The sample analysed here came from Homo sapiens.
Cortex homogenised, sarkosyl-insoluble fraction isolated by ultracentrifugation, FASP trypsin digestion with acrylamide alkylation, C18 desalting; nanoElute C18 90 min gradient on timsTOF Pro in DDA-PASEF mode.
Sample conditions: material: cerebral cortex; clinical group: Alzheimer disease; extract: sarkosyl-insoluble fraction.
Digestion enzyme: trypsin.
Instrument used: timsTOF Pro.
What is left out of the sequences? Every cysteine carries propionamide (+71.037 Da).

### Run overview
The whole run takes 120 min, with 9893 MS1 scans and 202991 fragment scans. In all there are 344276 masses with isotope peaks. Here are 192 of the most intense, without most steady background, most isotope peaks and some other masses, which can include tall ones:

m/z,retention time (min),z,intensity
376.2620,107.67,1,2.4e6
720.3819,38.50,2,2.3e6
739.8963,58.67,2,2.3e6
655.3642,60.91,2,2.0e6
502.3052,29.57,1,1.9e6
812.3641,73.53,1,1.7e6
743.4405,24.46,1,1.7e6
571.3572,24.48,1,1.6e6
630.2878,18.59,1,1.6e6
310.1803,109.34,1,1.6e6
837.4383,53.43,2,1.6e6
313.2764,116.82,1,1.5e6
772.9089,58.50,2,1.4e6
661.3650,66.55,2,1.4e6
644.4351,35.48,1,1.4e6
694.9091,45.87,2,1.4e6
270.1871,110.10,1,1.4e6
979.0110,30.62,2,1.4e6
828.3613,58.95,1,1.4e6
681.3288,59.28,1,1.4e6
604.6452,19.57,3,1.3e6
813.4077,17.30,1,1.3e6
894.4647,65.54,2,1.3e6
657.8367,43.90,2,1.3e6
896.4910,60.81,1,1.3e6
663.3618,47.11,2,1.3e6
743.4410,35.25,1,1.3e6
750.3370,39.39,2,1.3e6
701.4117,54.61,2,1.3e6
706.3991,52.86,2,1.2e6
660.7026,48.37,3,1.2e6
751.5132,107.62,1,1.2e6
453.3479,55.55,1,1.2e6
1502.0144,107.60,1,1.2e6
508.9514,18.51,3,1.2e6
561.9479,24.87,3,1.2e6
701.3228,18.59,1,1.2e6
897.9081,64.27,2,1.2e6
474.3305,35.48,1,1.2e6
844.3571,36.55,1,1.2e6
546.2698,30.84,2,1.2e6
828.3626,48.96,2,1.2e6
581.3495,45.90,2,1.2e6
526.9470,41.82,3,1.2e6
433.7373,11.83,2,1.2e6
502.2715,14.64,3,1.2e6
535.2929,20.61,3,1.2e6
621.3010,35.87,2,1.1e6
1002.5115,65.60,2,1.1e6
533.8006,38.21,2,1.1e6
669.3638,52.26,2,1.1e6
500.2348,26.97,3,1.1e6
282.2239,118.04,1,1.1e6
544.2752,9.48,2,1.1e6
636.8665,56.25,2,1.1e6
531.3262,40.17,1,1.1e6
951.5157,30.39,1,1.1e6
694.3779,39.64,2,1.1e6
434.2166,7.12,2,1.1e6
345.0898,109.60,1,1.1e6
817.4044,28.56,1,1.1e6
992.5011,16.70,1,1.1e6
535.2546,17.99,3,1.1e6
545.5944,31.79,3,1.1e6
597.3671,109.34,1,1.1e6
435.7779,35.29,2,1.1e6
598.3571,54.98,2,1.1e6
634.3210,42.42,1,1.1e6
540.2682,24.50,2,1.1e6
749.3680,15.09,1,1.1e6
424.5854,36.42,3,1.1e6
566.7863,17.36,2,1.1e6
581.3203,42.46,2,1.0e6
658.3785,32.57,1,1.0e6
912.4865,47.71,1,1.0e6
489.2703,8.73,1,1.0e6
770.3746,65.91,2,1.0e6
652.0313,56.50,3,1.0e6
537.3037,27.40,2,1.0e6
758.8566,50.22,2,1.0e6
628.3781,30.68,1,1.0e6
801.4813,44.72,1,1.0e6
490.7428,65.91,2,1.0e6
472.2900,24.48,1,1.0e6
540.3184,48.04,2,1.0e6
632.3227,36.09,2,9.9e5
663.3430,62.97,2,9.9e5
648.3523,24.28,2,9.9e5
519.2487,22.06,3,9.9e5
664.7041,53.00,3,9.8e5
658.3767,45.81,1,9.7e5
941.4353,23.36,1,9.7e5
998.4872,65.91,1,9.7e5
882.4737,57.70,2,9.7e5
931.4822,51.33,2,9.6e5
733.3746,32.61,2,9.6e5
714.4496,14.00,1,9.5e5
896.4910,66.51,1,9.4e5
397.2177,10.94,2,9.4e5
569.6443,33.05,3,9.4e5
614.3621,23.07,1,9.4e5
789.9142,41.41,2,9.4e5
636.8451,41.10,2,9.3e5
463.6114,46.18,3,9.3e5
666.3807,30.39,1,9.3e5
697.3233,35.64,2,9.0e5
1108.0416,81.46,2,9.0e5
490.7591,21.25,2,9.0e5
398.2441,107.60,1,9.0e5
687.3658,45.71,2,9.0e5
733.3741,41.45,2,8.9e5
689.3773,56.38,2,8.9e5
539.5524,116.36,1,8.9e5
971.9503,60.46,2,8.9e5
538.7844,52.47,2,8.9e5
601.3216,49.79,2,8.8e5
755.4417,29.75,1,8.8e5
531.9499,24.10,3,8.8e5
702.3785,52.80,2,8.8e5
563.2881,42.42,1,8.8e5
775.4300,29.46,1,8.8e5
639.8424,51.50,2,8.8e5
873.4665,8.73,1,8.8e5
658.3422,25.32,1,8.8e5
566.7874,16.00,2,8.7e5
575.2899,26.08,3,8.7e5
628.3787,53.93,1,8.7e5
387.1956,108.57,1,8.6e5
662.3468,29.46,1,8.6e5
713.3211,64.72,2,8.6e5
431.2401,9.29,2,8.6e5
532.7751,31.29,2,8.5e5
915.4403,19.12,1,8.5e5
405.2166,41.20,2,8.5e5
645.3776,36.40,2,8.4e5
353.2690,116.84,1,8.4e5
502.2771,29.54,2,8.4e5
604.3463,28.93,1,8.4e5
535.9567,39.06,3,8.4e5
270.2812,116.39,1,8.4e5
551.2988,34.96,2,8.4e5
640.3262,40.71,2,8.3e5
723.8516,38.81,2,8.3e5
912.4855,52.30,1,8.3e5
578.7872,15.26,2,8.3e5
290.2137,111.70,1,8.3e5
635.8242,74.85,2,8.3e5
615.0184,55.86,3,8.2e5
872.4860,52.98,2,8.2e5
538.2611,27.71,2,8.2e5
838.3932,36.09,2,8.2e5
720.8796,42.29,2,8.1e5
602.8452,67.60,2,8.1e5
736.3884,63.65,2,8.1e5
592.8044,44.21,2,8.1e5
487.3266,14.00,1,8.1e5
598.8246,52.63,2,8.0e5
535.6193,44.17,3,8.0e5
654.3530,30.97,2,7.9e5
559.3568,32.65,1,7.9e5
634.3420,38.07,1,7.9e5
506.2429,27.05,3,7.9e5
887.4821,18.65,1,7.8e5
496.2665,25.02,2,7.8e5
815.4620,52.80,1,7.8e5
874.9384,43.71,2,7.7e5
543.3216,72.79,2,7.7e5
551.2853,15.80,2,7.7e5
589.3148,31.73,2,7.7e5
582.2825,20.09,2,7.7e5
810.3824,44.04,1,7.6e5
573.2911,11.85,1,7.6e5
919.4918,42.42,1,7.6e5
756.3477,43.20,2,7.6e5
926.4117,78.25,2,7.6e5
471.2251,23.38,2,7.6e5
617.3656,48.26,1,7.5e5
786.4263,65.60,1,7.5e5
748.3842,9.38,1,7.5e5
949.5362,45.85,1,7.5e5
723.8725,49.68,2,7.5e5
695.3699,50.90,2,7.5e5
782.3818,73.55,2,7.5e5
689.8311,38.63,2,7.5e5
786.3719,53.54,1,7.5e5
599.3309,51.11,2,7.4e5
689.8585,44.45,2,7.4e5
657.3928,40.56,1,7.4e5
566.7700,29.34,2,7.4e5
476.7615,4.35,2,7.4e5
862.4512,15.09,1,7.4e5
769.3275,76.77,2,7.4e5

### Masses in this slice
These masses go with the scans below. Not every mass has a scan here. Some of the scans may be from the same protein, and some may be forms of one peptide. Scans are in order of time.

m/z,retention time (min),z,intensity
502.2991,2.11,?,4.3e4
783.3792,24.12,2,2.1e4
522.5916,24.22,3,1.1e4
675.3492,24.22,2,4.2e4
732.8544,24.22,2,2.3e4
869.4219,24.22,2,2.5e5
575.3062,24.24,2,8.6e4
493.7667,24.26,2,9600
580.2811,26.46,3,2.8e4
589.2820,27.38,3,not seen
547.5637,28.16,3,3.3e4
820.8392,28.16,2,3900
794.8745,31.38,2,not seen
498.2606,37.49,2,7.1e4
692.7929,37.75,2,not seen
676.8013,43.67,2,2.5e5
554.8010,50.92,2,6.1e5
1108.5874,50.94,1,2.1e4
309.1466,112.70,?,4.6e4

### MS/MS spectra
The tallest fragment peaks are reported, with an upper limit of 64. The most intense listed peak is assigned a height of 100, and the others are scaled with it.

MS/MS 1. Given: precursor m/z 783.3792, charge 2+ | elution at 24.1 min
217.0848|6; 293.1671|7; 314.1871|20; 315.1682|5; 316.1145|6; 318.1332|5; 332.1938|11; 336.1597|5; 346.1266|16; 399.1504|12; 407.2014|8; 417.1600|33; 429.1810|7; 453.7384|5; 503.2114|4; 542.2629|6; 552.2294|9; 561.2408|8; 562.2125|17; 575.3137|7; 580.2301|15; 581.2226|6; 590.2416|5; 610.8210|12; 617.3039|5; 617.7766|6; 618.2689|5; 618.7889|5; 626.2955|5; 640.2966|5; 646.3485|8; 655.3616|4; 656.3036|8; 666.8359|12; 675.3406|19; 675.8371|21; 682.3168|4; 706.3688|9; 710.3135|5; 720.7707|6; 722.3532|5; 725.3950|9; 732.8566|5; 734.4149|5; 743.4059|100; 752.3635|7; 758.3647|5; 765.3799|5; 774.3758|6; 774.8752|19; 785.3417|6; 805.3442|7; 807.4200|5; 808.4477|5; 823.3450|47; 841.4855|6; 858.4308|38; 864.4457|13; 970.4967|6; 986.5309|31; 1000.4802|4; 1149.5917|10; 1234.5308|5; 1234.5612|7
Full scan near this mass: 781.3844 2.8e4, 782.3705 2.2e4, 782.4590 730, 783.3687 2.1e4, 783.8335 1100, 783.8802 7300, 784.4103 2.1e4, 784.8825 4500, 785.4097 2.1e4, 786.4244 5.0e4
Peak annotations:
332.1938,y3 +QGK
646.3485,y6 +SNL
743.4059,y7 +P
858.4308,y8 +D
986.5309,y9 +K
1149.5917,y10 +Y
610.8210,y11++ +A
675.3406,y12++ +E
732.8566,y13++ +D
217.0848,b2 +TD
346.1266,b3 +E
417.1600,b4 +A
580.2301,b5 +Y
823.3450,b7 +KD
561.2408,b10++ +PSN
1234.5612,b11 +L
617.7766,b11++
710.3135,b13++ +QG
315.1682,y3-NH3
725.3950,y7-H2O
666.8359,y12-NH3++
399.1504,b4-H2O
562.2125,b5-H2O
805.3442,b7-H2O
552.2294,b10-H2O++
318.1332,a3
774.3758,p-H2O++
774.8752,p-NH3++
316.1145,internal DEA
675.8371,y12++ 13C
Potential peptides:
- TDEAYKDPSNLQGK 99%
Source protein: Spectrin alpha chain, non-erythrocytic 1 (SPTAN1, Q13813)

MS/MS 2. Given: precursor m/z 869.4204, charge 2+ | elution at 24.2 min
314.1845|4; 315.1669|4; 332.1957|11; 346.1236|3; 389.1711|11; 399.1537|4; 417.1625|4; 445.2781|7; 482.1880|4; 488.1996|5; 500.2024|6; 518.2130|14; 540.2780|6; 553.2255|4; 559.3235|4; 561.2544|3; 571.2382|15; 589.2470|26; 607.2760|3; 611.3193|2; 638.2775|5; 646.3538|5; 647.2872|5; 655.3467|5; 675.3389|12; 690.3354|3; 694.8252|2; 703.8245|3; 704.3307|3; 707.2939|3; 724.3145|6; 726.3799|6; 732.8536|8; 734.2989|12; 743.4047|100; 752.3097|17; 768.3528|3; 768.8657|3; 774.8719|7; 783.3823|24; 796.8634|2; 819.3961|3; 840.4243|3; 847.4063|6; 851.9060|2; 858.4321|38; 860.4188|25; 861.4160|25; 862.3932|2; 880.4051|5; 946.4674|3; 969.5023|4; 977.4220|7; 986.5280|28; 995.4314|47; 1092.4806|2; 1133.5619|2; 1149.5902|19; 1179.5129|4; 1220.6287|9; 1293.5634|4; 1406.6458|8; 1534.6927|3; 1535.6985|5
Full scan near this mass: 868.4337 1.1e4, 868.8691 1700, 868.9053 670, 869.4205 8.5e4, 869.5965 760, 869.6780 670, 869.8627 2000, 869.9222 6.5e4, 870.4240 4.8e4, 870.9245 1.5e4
Compared with scan 1, the neutral mass is about 172.08 Da heavier. The peaks in common include scan 1's y3, y6, y7, y8, y9, y10, y12++ and y13++. Shifted by that mass: that scan's b2 to 389.1711 (b4 here), b3 to 518.2130 (b5 here), b4 to 589.2470 (b6 here), b5 to 752.3097 (b7 here), b7 to 995.4314 (b9 here).
Peak annotations:
332.1957,y3 +QGK
445.2781,y4 +L
559.3235,y5 +N
646.3538,y6 +S
743.4047,y7 +P
858.4321,y8 +D
986.5280,y9 +K
1149.5902,y10 +Y
1220.6287,y11 +A
675.3389,y12++ +E
732.8536,y13++ +D
783.3823,y14++ +T
389.1711,b4
518.2130,b5 +E
589.2470,b6 +A
752.3097,b7 +Y
880.4051,b8 +K
995.4314,b9 +D
1092.4806,b10 +P
1179.5129,b11 +S
1293.5634,b12 +N
647.2872,b12++
1406.6458,b13 +L
703.8245,b13++
1534.6927,b14 +Q
314.1845,y3-H2O
315.1669,y3-NH3
726.3799,y7-NH3
840.4243,y8-H2O
969.5023,y9-NH3
774.8719,y14-NH3++
500.2024,b5-H2O
571.2382,b6-H2O
734.2989,b7-H2O
862.3932,b8-H2O
977.4220,b9-H2O
638.2775,b12-H2O++
694.8252,b13-H2O++
561.2544,a6
724.3145,a7
860.4188,p-H2O++
346.1236,internal TDE
417.1625,internal ATDE
540.2780,internal PSNLQ
704.3307,b13++ 13C
1535.6985,b14 13C
Potential peptides:
- TATDEAYKDPSNLQGK 99%
Source protein: Spectrin alpha chain, non-erythrocytic 1 (SPTAN1, Q13813)

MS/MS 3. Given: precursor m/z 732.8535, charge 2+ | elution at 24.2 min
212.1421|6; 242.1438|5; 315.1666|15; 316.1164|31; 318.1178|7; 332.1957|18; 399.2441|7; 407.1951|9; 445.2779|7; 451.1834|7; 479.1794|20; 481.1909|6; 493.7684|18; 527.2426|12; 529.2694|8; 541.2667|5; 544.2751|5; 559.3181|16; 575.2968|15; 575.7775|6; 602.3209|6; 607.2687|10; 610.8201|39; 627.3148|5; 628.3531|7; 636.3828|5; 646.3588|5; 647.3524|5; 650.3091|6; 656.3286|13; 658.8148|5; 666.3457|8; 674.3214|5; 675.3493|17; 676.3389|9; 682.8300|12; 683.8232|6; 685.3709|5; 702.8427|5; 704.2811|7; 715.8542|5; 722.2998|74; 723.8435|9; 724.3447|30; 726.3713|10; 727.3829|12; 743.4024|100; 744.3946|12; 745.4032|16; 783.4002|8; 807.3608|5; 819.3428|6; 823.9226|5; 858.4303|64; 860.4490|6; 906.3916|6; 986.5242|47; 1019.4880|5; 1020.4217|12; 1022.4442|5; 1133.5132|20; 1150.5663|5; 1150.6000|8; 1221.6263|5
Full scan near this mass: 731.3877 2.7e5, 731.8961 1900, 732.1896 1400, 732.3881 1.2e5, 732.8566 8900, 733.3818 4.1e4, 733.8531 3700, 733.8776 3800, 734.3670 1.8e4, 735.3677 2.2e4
Relative to scan 1, the neutral mass is about 101.05 Da lighter. The peaks in common include that scan's y3, y6, y7, y8, y9, y11++ and y12++. Moved by the same mass: that scan's b4 to 316.1164 (b3 here), b5 to 479.1794 (b4 here), b7 to 722.2998 (b6 here), b11 to 1133.5132 (b10 here).
Peak annotations:
332.1957,y3 +QGK
445.2779,y4 +L
559.3181,y5 +N
646.3588,y6 +S
743.4024,y7 +P
858.4303,y8 +D
986.5242,y9 +K
493.7684,y9++
575.2968,y10++ +Y
610.8201,y11++ +A
675.3493,y12++ +E
316.1164,b3 +DEA
479.1794,b4 +Y
607.2687,b5 +K
722.2998,b6 +D
819.3428,b7 +P
906.3916,b8 +S
1020.4217,b9 +N
1133.5132,b10 +L
315.1666,y3-NH3
628.3531,y6-H2O
726.3713,y7-NH3
666.3457,y12-H2O++
704.2811,b6-H2O
451.1834,a4
723.8435,p-H2O++
724.3447,p-NH3++
407.1951,internal YKD
Potential peptides:
- DEAYKDPSNLQGK 99%
Source protein: Spectrin alpha chain, non-erythrocytic 1 (SPTAN1, Q13813)

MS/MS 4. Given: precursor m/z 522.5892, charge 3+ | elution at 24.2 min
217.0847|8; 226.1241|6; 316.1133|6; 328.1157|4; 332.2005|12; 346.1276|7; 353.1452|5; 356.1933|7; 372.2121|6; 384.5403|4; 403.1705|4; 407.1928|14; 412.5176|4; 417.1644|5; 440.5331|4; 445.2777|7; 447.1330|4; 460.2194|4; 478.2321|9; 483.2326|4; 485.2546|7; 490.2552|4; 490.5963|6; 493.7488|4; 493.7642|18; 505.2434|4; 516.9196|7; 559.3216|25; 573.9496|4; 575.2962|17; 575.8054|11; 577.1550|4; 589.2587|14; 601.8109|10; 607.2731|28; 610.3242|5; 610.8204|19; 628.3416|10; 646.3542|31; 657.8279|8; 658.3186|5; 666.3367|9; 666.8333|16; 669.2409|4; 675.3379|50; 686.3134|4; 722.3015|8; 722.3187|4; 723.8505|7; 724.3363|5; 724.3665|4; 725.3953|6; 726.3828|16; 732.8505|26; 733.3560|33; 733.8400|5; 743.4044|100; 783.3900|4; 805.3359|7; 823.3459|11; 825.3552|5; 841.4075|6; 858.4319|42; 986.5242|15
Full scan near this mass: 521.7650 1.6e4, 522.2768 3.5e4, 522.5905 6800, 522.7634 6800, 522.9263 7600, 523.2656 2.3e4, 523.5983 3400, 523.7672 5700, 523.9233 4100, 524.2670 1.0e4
The same neutral mass as scan 1, in a different charge state and at about the same time. Recurring here: that scan's b7, y6, y7, y8, y9, y11++, y12++ and y13++.
Peak annotations:
445.2777,y4
559.3216,y5 +N
646.3542,y6 +S
743.4044,y7 +P
372.2121,y7++
858.4319,y8 +D
986.5242,y9 +K
493.7642,y9++
575.2962,y10++ +Y
610.8204,y11++ +A
675.3379,y12++ +E
732.8505,y13++ +D
217.0847,b2 +TD
346.1276,b3 +E
417.1644,b4 +A
823.3459,b7 +YKD
628.3416,y6-H2O
725.3953,y7-H2O
726.3828,y7-NH3
841.4075,y8-NH3
485.2546,y9-NH3++
601.8109,y11-H2O++
666.3367,y12-H2O++
666.8333,y12-NH3++
723.8505,y13-H2O++
724.3363,y13-NH3++
328.1157,b3-H2O
805.3359,b7-H2O
403.1705,b7-H2O++
516.9196,p-NH3+++
316.1133,internal DEA
356.1933,internal NLQ
407.1928,internal YKD
478.2321,internal AYKD
733.3560,y13++ 13C
Potential peptides:
- TDEAYKDPSNLQGK 99%
Source protein: Spectrin alpha chain, non-erythrocytic 1 (SPTAN1, Q13813)

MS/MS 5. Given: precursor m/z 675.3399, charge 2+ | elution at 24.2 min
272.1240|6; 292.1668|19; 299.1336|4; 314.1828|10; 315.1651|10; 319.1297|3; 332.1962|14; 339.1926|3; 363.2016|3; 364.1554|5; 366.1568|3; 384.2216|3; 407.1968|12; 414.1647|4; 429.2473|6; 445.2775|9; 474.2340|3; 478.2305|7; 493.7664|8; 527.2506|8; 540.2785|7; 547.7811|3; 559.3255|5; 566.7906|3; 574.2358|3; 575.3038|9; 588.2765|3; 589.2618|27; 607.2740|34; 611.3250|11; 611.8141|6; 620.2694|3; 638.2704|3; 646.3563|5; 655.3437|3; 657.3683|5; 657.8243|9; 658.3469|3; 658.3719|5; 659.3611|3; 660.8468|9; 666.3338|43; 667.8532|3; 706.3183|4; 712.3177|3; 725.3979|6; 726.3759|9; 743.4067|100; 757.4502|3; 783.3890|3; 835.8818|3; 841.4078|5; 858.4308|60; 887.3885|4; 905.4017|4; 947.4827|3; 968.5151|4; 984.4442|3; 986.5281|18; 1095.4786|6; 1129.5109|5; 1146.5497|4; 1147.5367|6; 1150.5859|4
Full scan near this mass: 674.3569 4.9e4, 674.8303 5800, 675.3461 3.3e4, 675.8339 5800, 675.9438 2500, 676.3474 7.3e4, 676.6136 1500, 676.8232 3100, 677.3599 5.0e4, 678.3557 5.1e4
Against scan 3, the neutral mass is about 115.03 Da lighter. The two peak together, so the shorter may have broken off the longer in the ion source. The peaks in common include that scan's y4, y5, y6, y7, y8, y9, y9++ and y10++. Moved by the same mass: scan 3's b4 to 364.1554 (b3 here), b6 to 607.2740 (b5 here), b9 to 905.4017 (b8 here).
Peak annotations:
332.1962,y3 +QGK
445.2775,y4 +L
559.3255,y5 +N
646.3563,y6 +S
743.4067,y7 +P
858.4308,y8 +D
986.5281,y9 +K
493.7664,y9++
575.3038,y10++ +Y
364.1554,b3 +EAY
607.2740,b5 +KD
905.4017,b8 +PSN
1146.5497,b10 +LQ
314.1828,y3-H2O
315.1651,y3-NH3
725.3979,y7-H2O
726.3759,y7-NH3
363.2016,y7-H2O++
841.4078,y8-NH3
968.5151,y9-H2O
566.7906,y10-NH3++
474.2340,b4-H2O
589.2618,b5-H2O
887.3885,b8-H2O
1129.5109,b10-NH3
666.3338,p-H2O++
292.1668,internal YK
299.1336,internal PSN
407.1968,internal YKD
414.1647,internal DPSN
478.2305,internal AYKD
540.2785,internal PSNLQ
Potential peptides:
- EAYKDPSNLQGK 99%
Source protein: Spectrin alpha chain, non-erythrocytic 1 (SPTAN1, Q13813)

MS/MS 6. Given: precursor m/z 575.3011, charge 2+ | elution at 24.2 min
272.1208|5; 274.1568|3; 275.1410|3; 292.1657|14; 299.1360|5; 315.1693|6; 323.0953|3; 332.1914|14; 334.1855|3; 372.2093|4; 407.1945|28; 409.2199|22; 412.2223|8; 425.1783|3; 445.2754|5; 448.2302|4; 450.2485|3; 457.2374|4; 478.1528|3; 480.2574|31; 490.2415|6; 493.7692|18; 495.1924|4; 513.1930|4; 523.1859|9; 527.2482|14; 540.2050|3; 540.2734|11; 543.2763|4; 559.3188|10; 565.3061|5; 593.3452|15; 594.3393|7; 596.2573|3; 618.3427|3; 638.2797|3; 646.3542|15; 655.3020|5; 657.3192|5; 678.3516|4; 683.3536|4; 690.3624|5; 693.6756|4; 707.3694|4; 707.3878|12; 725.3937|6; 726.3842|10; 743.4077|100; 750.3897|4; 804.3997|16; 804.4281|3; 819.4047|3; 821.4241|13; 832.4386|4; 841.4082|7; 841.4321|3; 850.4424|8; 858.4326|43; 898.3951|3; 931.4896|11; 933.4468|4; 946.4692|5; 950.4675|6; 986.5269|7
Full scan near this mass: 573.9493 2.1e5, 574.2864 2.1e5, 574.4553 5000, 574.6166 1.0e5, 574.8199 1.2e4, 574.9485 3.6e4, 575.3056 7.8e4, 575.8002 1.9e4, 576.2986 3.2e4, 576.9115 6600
Against scan 5, this peptide measures about 200.08 Da lighter. The two peak together, so the shorter may have broken off the longer in the ion source. Recurring here: that scan's y3, y4, y5, y6, y7, y8, y9 and y9++. Shifted by that mass: scan 5's b5 to 407.1945 (b3 here), b10 to 946.4692 (b8 here).
Peak annotations:
332.1914,y3 +QGK
445.2754,y4 +L
559.3188,y5 +N
646.3542,y6 +S
743.4077,y7 +P
372.2093,y7++
858.4326,y8 +D
986.5269,y9 +K
493.7692,y9++
292.1657,b2 +YK
407.1945,b3 +D
946.4692,b8
315.1693,y3-NH3
725.3937,y7-H2O
726.3842,y7-NH3
841.4082,y8-NH3
274.1568,b2-H2O
275.1410,b2-NH3
299.1360,internal PSN
412.2223,internal PSNL
Potential peptides:
- YKDPSNLQGK 99%
Source protein: Spectrin alpha chain, non-erythrocytic 1 (SPTAN1, Q13813)

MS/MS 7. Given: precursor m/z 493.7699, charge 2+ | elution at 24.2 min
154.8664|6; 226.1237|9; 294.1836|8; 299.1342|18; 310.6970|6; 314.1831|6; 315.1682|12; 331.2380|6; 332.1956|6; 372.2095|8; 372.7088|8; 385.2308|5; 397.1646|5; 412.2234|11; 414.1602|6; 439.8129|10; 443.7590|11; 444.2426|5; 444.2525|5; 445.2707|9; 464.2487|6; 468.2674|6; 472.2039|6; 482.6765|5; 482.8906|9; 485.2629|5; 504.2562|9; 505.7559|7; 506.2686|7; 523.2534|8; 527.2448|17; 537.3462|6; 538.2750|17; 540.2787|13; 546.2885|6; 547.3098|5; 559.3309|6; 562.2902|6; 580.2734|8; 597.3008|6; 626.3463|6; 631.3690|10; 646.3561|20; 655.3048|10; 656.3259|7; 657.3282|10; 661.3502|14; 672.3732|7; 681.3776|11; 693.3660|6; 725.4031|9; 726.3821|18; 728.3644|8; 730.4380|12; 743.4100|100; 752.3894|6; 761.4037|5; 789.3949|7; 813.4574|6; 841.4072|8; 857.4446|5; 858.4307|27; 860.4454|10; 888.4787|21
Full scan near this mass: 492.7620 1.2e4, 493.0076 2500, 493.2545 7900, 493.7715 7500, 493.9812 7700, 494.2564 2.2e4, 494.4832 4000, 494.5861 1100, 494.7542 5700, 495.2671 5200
Against scan 6, this peptide measures about 163.06 Da lighter. Shared peaks include scan 6's y3, y5, y6, y7, y7++ and y8.
Peak annotations:
332.1956,y3 +QGK
559.3309,y5 +NL
646.3561,y6 +S
743.4100,y7 +P
372.2095,y7++
858.4307,y8 +D
314.1831,y3-H2O
315.1682,y3-NH3
725.4031,y7-H2O
726.3821,y7-NH3
841.4072,y8-NH3
226.1237,b2-H2O
485.2629,p-NH3++
412.2234,internal PSNL
540.2787,internal PSNLQ
597.3008,internal PSNLQG
Potential peptides:
- KDPSNLQGK 99%
Source protein: Spectrin alpha chain, non-erythrocytic 1 (SPTAN1, Q13813)

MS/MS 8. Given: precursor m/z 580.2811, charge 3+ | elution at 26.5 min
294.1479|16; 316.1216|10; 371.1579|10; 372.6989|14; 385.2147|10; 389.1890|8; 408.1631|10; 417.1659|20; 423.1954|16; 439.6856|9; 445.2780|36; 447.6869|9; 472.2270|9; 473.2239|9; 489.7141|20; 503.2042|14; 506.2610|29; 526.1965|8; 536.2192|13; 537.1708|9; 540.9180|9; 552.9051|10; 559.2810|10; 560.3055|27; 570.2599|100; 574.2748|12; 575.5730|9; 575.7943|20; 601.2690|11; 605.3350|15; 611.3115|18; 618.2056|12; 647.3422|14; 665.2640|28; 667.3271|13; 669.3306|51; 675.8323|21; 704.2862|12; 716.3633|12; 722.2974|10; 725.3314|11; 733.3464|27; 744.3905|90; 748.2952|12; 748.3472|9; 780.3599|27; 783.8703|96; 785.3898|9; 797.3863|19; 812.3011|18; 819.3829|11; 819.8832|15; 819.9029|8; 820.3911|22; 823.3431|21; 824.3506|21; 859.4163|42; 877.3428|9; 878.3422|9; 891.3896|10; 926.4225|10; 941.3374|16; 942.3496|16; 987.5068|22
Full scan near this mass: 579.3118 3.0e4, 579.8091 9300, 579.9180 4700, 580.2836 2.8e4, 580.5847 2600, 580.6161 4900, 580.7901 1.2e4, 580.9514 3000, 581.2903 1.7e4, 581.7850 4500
Compared with scan 2, this peptide measures about 1.00 Da heavier. Shared peaks include scan 2's y4. Shifted by that mass: that scan's y5 to 560.3055, y6 to 647.3422, y7 to 744.3905, y8 to 859.4163, y9 to 987.5068.
Peak annotations:
445.2780,y4
560.3055,y5 +N[Deamidated]
647.3422,y6 +S
744.3905,y7 +P
372.6989,y7++
859.4163,y8 +D
987.5068,y9 +K
575.7943,y10++ +Y
611.3115,y11++ +A
675.8323,y12++ +E
733.3464,y13++ +D
783.8703,y14++ +T
819.3829,y15++ +A
371.1579,b4-H2O
574.2748,p-H2O+++
417.1659,internal ATDE
819.8832,y15++ 13C
820.3911,y15++ 13C2
Potential peptides:
- TATDEAYKDPSN[Deamidated]LQGK 95%
Source protein: Spectrin alpha chain, non-erythrocytic 1 (SPTAN1, Q13813)

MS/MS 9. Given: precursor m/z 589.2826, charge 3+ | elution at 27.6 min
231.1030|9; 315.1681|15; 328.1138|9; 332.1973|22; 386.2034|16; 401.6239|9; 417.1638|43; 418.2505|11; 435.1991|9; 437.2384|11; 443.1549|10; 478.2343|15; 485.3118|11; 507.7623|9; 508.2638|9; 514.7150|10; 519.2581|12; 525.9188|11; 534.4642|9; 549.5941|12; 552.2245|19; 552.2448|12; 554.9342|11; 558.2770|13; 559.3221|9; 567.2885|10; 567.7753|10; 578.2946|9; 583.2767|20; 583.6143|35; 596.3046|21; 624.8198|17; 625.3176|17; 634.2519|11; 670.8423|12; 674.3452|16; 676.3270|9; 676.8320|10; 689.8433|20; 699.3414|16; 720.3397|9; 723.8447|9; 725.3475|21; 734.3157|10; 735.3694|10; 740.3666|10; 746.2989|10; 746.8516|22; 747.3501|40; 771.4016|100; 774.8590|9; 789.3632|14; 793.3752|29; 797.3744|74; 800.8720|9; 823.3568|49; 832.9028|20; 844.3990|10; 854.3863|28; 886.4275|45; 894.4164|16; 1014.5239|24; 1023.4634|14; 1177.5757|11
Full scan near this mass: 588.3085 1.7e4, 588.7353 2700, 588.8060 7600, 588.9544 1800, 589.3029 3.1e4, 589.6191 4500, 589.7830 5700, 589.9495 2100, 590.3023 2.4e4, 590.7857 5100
Relative to scan 2, this peptide measures about 28.00 Da heavier. Recurring here: scan 2's y3 and y5. Shifted by that mass: that scan's y6 to 674.3452, y7 to 771.4016, y8 to 886.4275, y9 to 1014.5239, y10 to 1177.5757.
Peak annotations:
332.1973,y3 +QGK
559.3221,y5 +NL
674.3452,y6 +S[Formyl]
771.4016,y7 +P
386.2034,y7++
886.4275,y8 +D
1014.5239,y9 +K
507.7623,y9++
1177.5757,y10 +Y
624.8198,y11++ +A
746.8516,y13++ +DE
797.3744,y14++ +T
832.9028,y15++ +A
315.1681,y3-NH3
435.1991,y8-NH3++
583.2767,p-H2O+++
583.6143,p-NH3+++
328.1138,internal DPS[Formyl]
417.1638,internal ATDE
478.2343,internal AYKD
508.2638,y9++ 13C
625.3176,y11++ 13C
Potential peptides:
- TATDEAYKDPS[Formyl]NLQGK 90%
Source protein: Spectrin alpha chain, non-erythrocytic 1 (SPTAN1, Q13813)

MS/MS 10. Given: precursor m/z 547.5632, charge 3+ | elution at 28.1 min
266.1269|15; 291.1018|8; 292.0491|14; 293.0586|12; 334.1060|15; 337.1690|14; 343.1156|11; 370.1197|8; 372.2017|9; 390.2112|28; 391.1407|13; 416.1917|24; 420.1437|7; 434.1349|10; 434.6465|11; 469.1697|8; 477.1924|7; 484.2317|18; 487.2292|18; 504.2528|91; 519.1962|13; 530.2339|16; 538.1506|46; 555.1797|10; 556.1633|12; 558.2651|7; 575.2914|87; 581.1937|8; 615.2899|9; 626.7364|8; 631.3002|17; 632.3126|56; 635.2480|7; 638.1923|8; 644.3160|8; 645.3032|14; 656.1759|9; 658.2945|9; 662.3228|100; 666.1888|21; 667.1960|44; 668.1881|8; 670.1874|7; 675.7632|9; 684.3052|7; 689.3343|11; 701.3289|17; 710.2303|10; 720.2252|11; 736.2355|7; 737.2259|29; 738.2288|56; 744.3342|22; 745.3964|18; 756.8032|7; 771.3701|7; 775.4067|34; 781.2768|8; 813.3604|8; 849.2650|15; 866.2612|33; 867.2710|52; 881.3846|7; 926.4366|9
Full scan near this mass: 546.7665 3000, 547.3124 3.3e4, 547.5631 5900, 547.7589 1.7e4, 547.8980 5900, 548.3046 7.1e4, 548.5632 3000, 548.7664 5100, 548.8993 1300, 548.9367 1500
Peak annotations:
390.2112,y3 +QSR
504.2528,y4 +N
575.2914,y5 +A
662.3228,y6 +S
775.4067,y7 +L
266.1269,b2 +HQ
484.2317,b4 +AF
666.1888,b5 +E[Cation:Fe]
737.2259,b6 +A
866.2612,b7 +E
372.2017,y3-H2O
487.2292,y4-NH3
558.2651,y5-NH3
644.3160,y6-H2O
645.3032,y6-NH3
638.1923,a5
Potential peptides:
- HQAFEAELSANQSR plus an iron(III) ion in place of three protons (+52.911 Da), site not determined 90%
Source protein: Spectrin alpha chain, non-erythrocytic 1 (SPTAN1, Q13813)

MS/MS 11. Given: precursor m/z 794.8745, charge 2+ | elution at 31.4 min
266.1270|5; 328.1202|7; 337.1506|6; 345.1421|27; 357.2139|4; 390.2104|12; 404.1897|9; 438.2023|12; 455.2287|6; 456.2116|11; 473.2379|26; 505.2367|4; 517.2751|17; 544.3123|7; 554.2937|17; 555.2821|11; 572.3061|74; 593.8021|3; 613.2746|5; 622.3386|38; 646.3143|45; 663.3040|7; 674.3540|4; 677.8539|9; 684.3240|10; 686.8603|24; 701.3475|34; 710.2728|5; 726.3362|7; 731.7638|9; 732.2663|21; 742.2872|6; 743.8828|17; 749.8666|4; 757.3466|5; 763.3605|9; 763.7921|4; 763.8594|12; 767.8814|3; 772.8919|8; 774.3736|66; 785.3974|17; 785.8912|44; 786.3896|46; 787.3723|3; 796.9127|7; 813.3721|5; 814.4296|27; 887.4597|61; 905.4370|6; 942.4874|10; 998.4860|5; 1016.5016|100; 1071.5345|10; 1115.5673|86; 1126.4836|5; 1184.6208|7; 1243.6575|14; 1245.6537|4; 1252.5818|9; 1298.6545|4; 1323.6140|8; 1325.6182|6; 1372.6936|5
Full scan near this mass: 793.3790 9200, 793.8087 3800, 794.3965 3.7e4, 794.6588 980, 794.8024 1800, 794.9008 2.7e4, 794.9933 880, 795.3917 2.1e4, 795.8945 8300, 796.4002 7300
Peak annotations:
390.2104,y3 +QSR
505.2367,y4 +N[Deamidated]
663.3040,y6 +SA
905.4370,y8 +EL
1252.5818,y11 +FEA
1323.6140,y12 +A
726.3362,y13++ +Q
266.1270,b2 +HQ
613.2746,b5 +AFE
Potential peptides:
- HQAFEAELSAN[Deamidated]QSR 65%
- none of these 35%
Source protein: Spectrin alpha chain, non-erythrocytic 1 (SPTAN1, Q13813), if the peptide is right

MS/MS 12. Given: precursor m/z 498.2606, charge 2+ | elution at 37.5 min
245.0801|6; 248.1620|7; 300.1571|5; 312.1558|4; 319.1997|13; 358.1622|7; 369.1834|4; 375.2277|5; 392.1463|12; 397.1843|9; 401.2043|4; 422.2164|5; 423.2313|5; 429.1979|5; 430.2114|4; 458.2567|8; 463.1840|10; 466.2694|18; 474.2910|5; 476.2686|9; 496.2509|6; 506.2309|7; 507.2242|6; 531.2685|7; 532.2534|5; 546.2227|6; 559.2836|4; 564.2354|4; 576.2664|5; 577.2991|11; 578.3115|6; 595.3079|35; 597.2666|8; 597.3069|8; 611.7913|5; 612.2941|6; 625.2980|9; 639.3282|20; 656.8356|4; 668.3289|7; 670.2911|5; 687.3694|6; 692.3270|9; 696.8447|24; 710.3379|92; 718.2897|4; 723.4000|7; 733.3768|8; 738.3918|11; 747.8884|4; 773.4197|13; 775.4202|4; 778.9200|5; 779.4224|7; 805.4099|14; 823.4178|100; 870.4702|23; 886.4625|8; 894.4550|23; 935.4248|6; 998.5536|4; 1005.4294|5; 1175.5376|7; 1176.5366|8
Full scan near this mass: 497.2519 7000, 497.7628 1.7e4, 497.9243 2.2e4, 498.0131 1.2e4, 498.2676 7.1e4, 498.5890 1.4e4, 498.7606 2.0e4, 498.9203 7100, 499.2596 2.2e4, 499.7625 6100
Peak annotations:
248.1620,y2 +TK
319.1997,y3 +A
466.2694,y4 +F
595.3079,y5 +E
710.3379,y6 +D
823.4178,y7 +L
894.4550,y8 +A
401.2043,b4
577.2991,y5-H2O
692.3270,y6-H2O
805.4099,y7-H2O
300.1571,internal ALD
358.1622,internal LDE
392.1463,internal DEF
429.1979,internal ALDE
463.1840,internal DEFA
Potential peptides:
- TALDEFATK 99%
Source protein: Spectrin alpha chain, non-erythrocytic 1 (SPTAN1, Q13813)

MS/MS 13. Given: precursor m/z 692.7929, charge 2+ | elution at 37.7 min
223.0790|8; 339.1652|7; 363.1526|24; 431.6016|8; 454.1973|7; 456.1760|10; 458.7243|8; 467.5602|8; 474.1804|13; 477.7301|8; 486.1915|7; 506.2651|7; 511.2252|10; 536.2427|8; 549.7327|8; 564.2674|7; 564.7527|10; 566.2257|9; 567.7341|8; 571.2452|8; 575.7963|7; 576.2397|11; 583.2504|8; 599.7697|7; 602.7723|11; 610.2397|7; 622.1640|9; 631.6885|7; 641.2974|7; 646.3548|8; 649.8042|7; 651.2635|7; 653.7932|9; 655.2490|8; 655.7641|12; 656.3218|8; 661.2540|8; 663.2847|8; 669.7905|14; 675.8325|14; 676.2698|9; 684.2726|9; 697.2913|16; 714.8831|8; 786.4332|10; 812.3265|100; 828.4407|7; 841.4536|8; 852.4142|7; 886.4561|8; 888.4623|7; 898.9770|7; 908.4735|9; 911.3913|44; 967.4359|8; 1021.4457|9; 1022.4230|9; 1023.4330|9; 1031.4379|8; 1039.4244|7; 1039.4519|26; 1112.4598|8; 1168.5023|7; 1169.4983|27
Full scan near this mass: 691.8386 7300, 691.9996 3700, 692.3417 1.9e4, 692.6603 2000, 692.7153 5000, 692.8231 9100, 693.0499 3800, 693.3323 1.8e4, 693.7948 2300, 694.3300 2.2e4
Peak annotations:
583.2504,y4
697.2913,y5 +N
812.3265,y6 +D
911.3913,y7 +V
1039.4519,y8 +Q
1168.5023,y9 +E
474.1804,b4
566.2257,y4-NH3
1021.4457,y8-H2O
1022.4230,y8-NH3
511.2252,y8-H2O++
576.2397,y9-NH3++
456.1760,b4-H2O
684.2726,p-NH3++
1023.4330,y8-NH3 13C
Potential peptides:
- DTEQVDNW[Dioxidation]MSK 55%
- DTEQVDNWM[Dioxidation]SK 30%
Source protein: Spectrin alpha chain, non-erythrocytic 1 (SPTAN1, Q13813)

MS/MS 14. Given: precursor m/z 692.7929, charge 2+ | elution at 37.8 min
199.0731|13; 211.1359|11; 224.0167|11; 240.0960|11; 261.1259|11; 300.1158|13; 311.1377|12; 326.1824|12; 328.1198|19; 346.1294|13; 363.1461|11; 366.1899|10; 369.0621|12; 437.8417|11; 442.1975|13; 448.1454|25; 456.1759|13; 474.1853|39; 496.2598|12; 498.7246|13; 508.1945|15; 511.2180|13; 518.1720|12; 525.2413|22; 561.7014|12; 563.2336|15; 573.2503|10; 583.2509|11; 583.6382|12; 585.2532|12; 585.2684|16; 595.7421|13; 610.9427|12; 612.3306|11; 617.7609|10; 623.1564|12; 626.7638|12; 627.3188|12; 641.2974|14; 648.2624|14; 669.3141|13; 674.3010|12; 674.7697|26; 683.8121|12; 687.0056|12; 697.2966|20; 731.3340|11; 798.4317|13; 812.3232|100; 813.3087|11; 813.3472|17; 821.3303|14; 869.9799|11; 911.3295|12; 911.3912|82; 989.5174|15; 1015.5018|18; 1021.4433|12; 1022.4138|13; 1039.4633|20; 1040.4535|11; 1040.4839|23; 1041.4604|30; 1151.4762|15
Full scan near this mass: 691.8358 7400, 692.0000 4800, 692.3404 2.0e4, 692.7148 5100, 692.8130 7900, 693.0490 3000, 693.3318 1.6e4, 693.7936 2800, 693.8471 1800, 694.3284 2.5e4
Peak annotations:
583.2509,y4
697.2966,y5 +N
812.3232,y6 +D
911.3912,y7 +V
1039.4633,y8 +Q
346.1294,b3 +DTE
474.1853,b4 +Q
573.2503,b5 +V
1021.4433,y8-H2O
1022.4138,y8-NH3
511.2180,y8-H2O++
1151.4762,y9-NH3
626.7638,y10-NH3++
199.0731,b2-H2O
328.1198,b3-H2O
456.1759,b4-H2O
Potential peptides:
- DTEQVDNW[Oxidation]M[Oxidation]SK 75%
- none of these 25%
Source protein: Spectrin alpha chain, non-erythrocytic 1 (SPTAN1, Q13813), if the peptide is right

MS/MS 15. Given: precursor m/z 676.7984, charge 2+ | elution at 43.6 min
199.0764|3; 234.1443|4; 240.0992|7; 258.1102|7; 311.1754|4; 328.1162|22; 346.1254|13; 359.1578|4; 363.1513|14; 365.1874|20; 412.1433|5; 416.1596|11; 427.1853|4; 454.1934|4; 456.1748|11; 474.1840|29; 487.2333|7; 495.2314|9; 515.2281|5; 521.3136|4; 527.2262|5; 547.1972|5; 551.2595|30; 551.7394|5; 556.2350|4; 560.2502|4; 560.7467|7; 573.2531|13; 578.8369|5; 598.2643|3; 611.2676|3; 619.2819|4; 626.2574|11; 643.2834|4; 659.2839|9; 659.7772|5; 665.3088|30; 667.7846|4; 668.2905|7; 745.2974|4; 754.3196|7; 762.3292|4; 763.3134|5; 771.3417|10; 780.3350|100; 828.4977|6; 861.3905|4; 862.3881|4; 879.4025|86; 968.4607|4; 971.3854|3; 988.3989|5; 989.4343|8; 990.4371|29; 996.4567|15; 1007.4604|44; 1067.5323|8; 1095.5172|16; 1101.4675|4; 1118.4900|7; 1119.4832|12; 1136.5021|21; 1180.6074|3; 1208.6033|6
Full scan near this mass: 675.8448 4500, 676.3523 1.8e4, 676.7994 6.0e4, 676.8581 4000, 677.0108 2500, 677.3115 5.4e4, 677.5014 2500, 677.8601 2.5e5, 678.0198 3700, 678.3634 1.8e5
Peak annotations:
234.1443,y2 +SK
365.1874,y3 +M
551.2595,y4 +W
665.3088,y5 +N
780.3350,y6 +D
879.4025,y7 +V
1007.4604,y8 +Q
1136.5021,y9 +E
619.2819,y10++ +T
346.1254,b3 +DTE
474.1840,b4 +Q
573.2531,b5 +V
988.3989,b8 +DNW
762.3292,y6-H2O
763.3134,y6-NH3
861.3905,y7-H2O
862.3881,y7-NH3
990.4371,y8-NH3
495.2314,y8-H2O++
1118.4900,y9-H2O
1119.4832,y9-NH3
560.2502,y9-NH3++
328.1162,b3-H2O
456.1748,b4-H2O
971.3854,b8-NH3
667.7846,p-H2O++
668.2905,p-NH3++
240.0992,internal EQ-H2O
258.1102,internal EQ
359.1578,internal TEQ
416.1596,internal DNW
515.2281,internal VDNW
547.1972,internal DNWM
Potential peptides:
- DTEQVDNWMSK 99%
Source protein: Spectrin alpha chain, non-erythrocytic 1 (SPTAN1, Q13813)

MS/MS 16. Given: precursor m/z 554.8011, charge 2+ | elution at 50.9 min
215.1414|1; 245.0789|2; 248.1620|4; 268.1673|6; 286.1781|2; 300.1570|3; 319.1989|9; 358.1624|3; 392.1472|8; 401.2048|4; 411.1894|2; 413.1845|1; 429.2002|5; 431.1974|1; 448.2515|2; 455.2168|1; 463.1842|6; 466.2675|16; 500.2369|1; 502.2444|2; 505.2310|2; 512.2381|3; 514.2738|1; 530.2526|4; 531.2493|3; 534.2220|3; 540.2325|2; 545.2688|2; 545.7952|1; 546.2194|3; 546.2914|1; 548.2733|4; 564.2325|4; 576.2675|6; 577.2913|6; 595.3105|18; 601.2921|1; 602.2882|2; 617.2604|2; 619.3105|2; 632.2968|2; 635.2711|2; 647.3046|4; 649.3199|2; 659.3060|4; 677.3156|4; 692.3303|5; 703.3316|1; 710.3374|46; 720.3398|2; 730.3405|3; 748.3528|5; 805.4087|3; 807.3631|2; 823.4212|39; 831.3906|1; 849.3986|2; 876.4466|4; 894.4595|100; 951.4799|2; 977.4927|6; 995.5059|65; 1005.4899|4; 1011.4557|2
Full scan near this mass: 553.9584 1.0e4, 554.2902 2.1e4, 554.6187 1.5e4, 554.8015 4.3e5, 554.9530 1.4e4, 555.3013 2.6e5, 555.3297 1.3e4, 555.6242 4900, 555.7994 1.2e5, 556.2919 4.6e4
Compared with scan 12, the neutral mass is about 113.08 Da heavier. Shared peaks include scan 12's y2, y3, y4, y5, y6, y7 and y8.
Peak annotations:
248.1620,y2 +TK
319.1989,y3 +A
466.2675,y4 +F
595.3105,y5 +E
710.3374,y6 +D
823.4212,y7 +L
894.4595,y8 +A
995.5059,y9 +T
215.1414,b2 +IT
286.1781,b3 +A
692.3303,y6-H2O
805.4087,y7-H2O
876.4466,y8-H2O
977.4927,y9-H2O
268.1673,b3-H2O
545.7952,p-H2O++
546.2914,p-NH3++
245.0789,internal DE
300.1570,internal ALD
358.1624,internal LDE
392.1472,internal DEF
401.2048,internal TALD
429.2002,internal ALDE
463.1842,internal DEFA
505.2310,internal LDEF
Potential peptides:
- ITALDEFATK 99%
Source protein: Spectrin alpha chain, non-erythrocytic 1 (SPTAN1, Q13813)

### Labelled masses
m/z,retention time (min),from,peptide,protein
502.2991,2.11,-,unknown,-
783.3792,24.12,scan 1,TDEAYKDPSNLQGK,SPTAN1
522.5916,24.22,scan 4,TDEAYKDPSNLQGK,SPTAN1
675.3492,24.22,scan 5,EAYKDPSNLQGK,SPTAN1
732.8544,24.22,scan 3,DEAYKDPSNLQGK,SPTAN1
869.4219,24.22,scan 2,TATDEAYKDPSNLQGK,SPTAN1
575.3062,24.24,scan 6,YKDPSNLQGK,SPTAN1
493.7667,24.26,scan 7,KDPSNLQGK,SPTAN1
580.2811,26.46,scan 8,TATDEAYKDPSN[Deamidated]LQGK,SPTAN1
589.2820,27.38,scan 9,TATDEAYKDPS[Formyl]NLQGK,SPTAN1
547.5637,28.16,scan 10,HQAFEAELSANQSR + an iron(III) ion in place of three protons (+52.911 Da) (site open),SPTAN1
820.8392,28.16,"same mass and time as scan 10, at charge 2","HQAFEAELSANQSR and an iron(III) ion in place of three protons (+52.911 Da), position not fixed by the fragments",SPTAN1
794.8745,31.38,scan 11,HQAFEAELSAN[Deamidated]QSR (uncertain),"SPTAN1, if the peptide is right"
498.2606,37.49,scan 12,TALDEFATK,SPTAN1
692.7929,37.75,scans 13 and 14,DTEQVDNW[Oxidation]M[Oxidation]SK (uncertain),"SPTAN1, if the peptide is right"
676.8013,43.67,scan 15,DTEQVDNWMSK,SPTAN1
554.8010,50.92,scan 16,ITALDEFATK,SPTAN1
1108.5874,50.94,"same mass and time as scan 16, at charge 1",ITALDEFATK,SPTAN1
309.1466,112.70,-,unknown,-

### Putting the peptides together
- Scans 1, 2, 3, 4, 5, 6, 7, 8, 9, 10, 12, 13, 15 and 16: 10 peptides of Spectrin alpha chain, non-erythrocytic 1 (SPTAN1, Q13813). These scans cover residues 475-485, 523-532, 595-610 and 614-627 of its 2472 residues. Scans 11 and 14 may belong here too.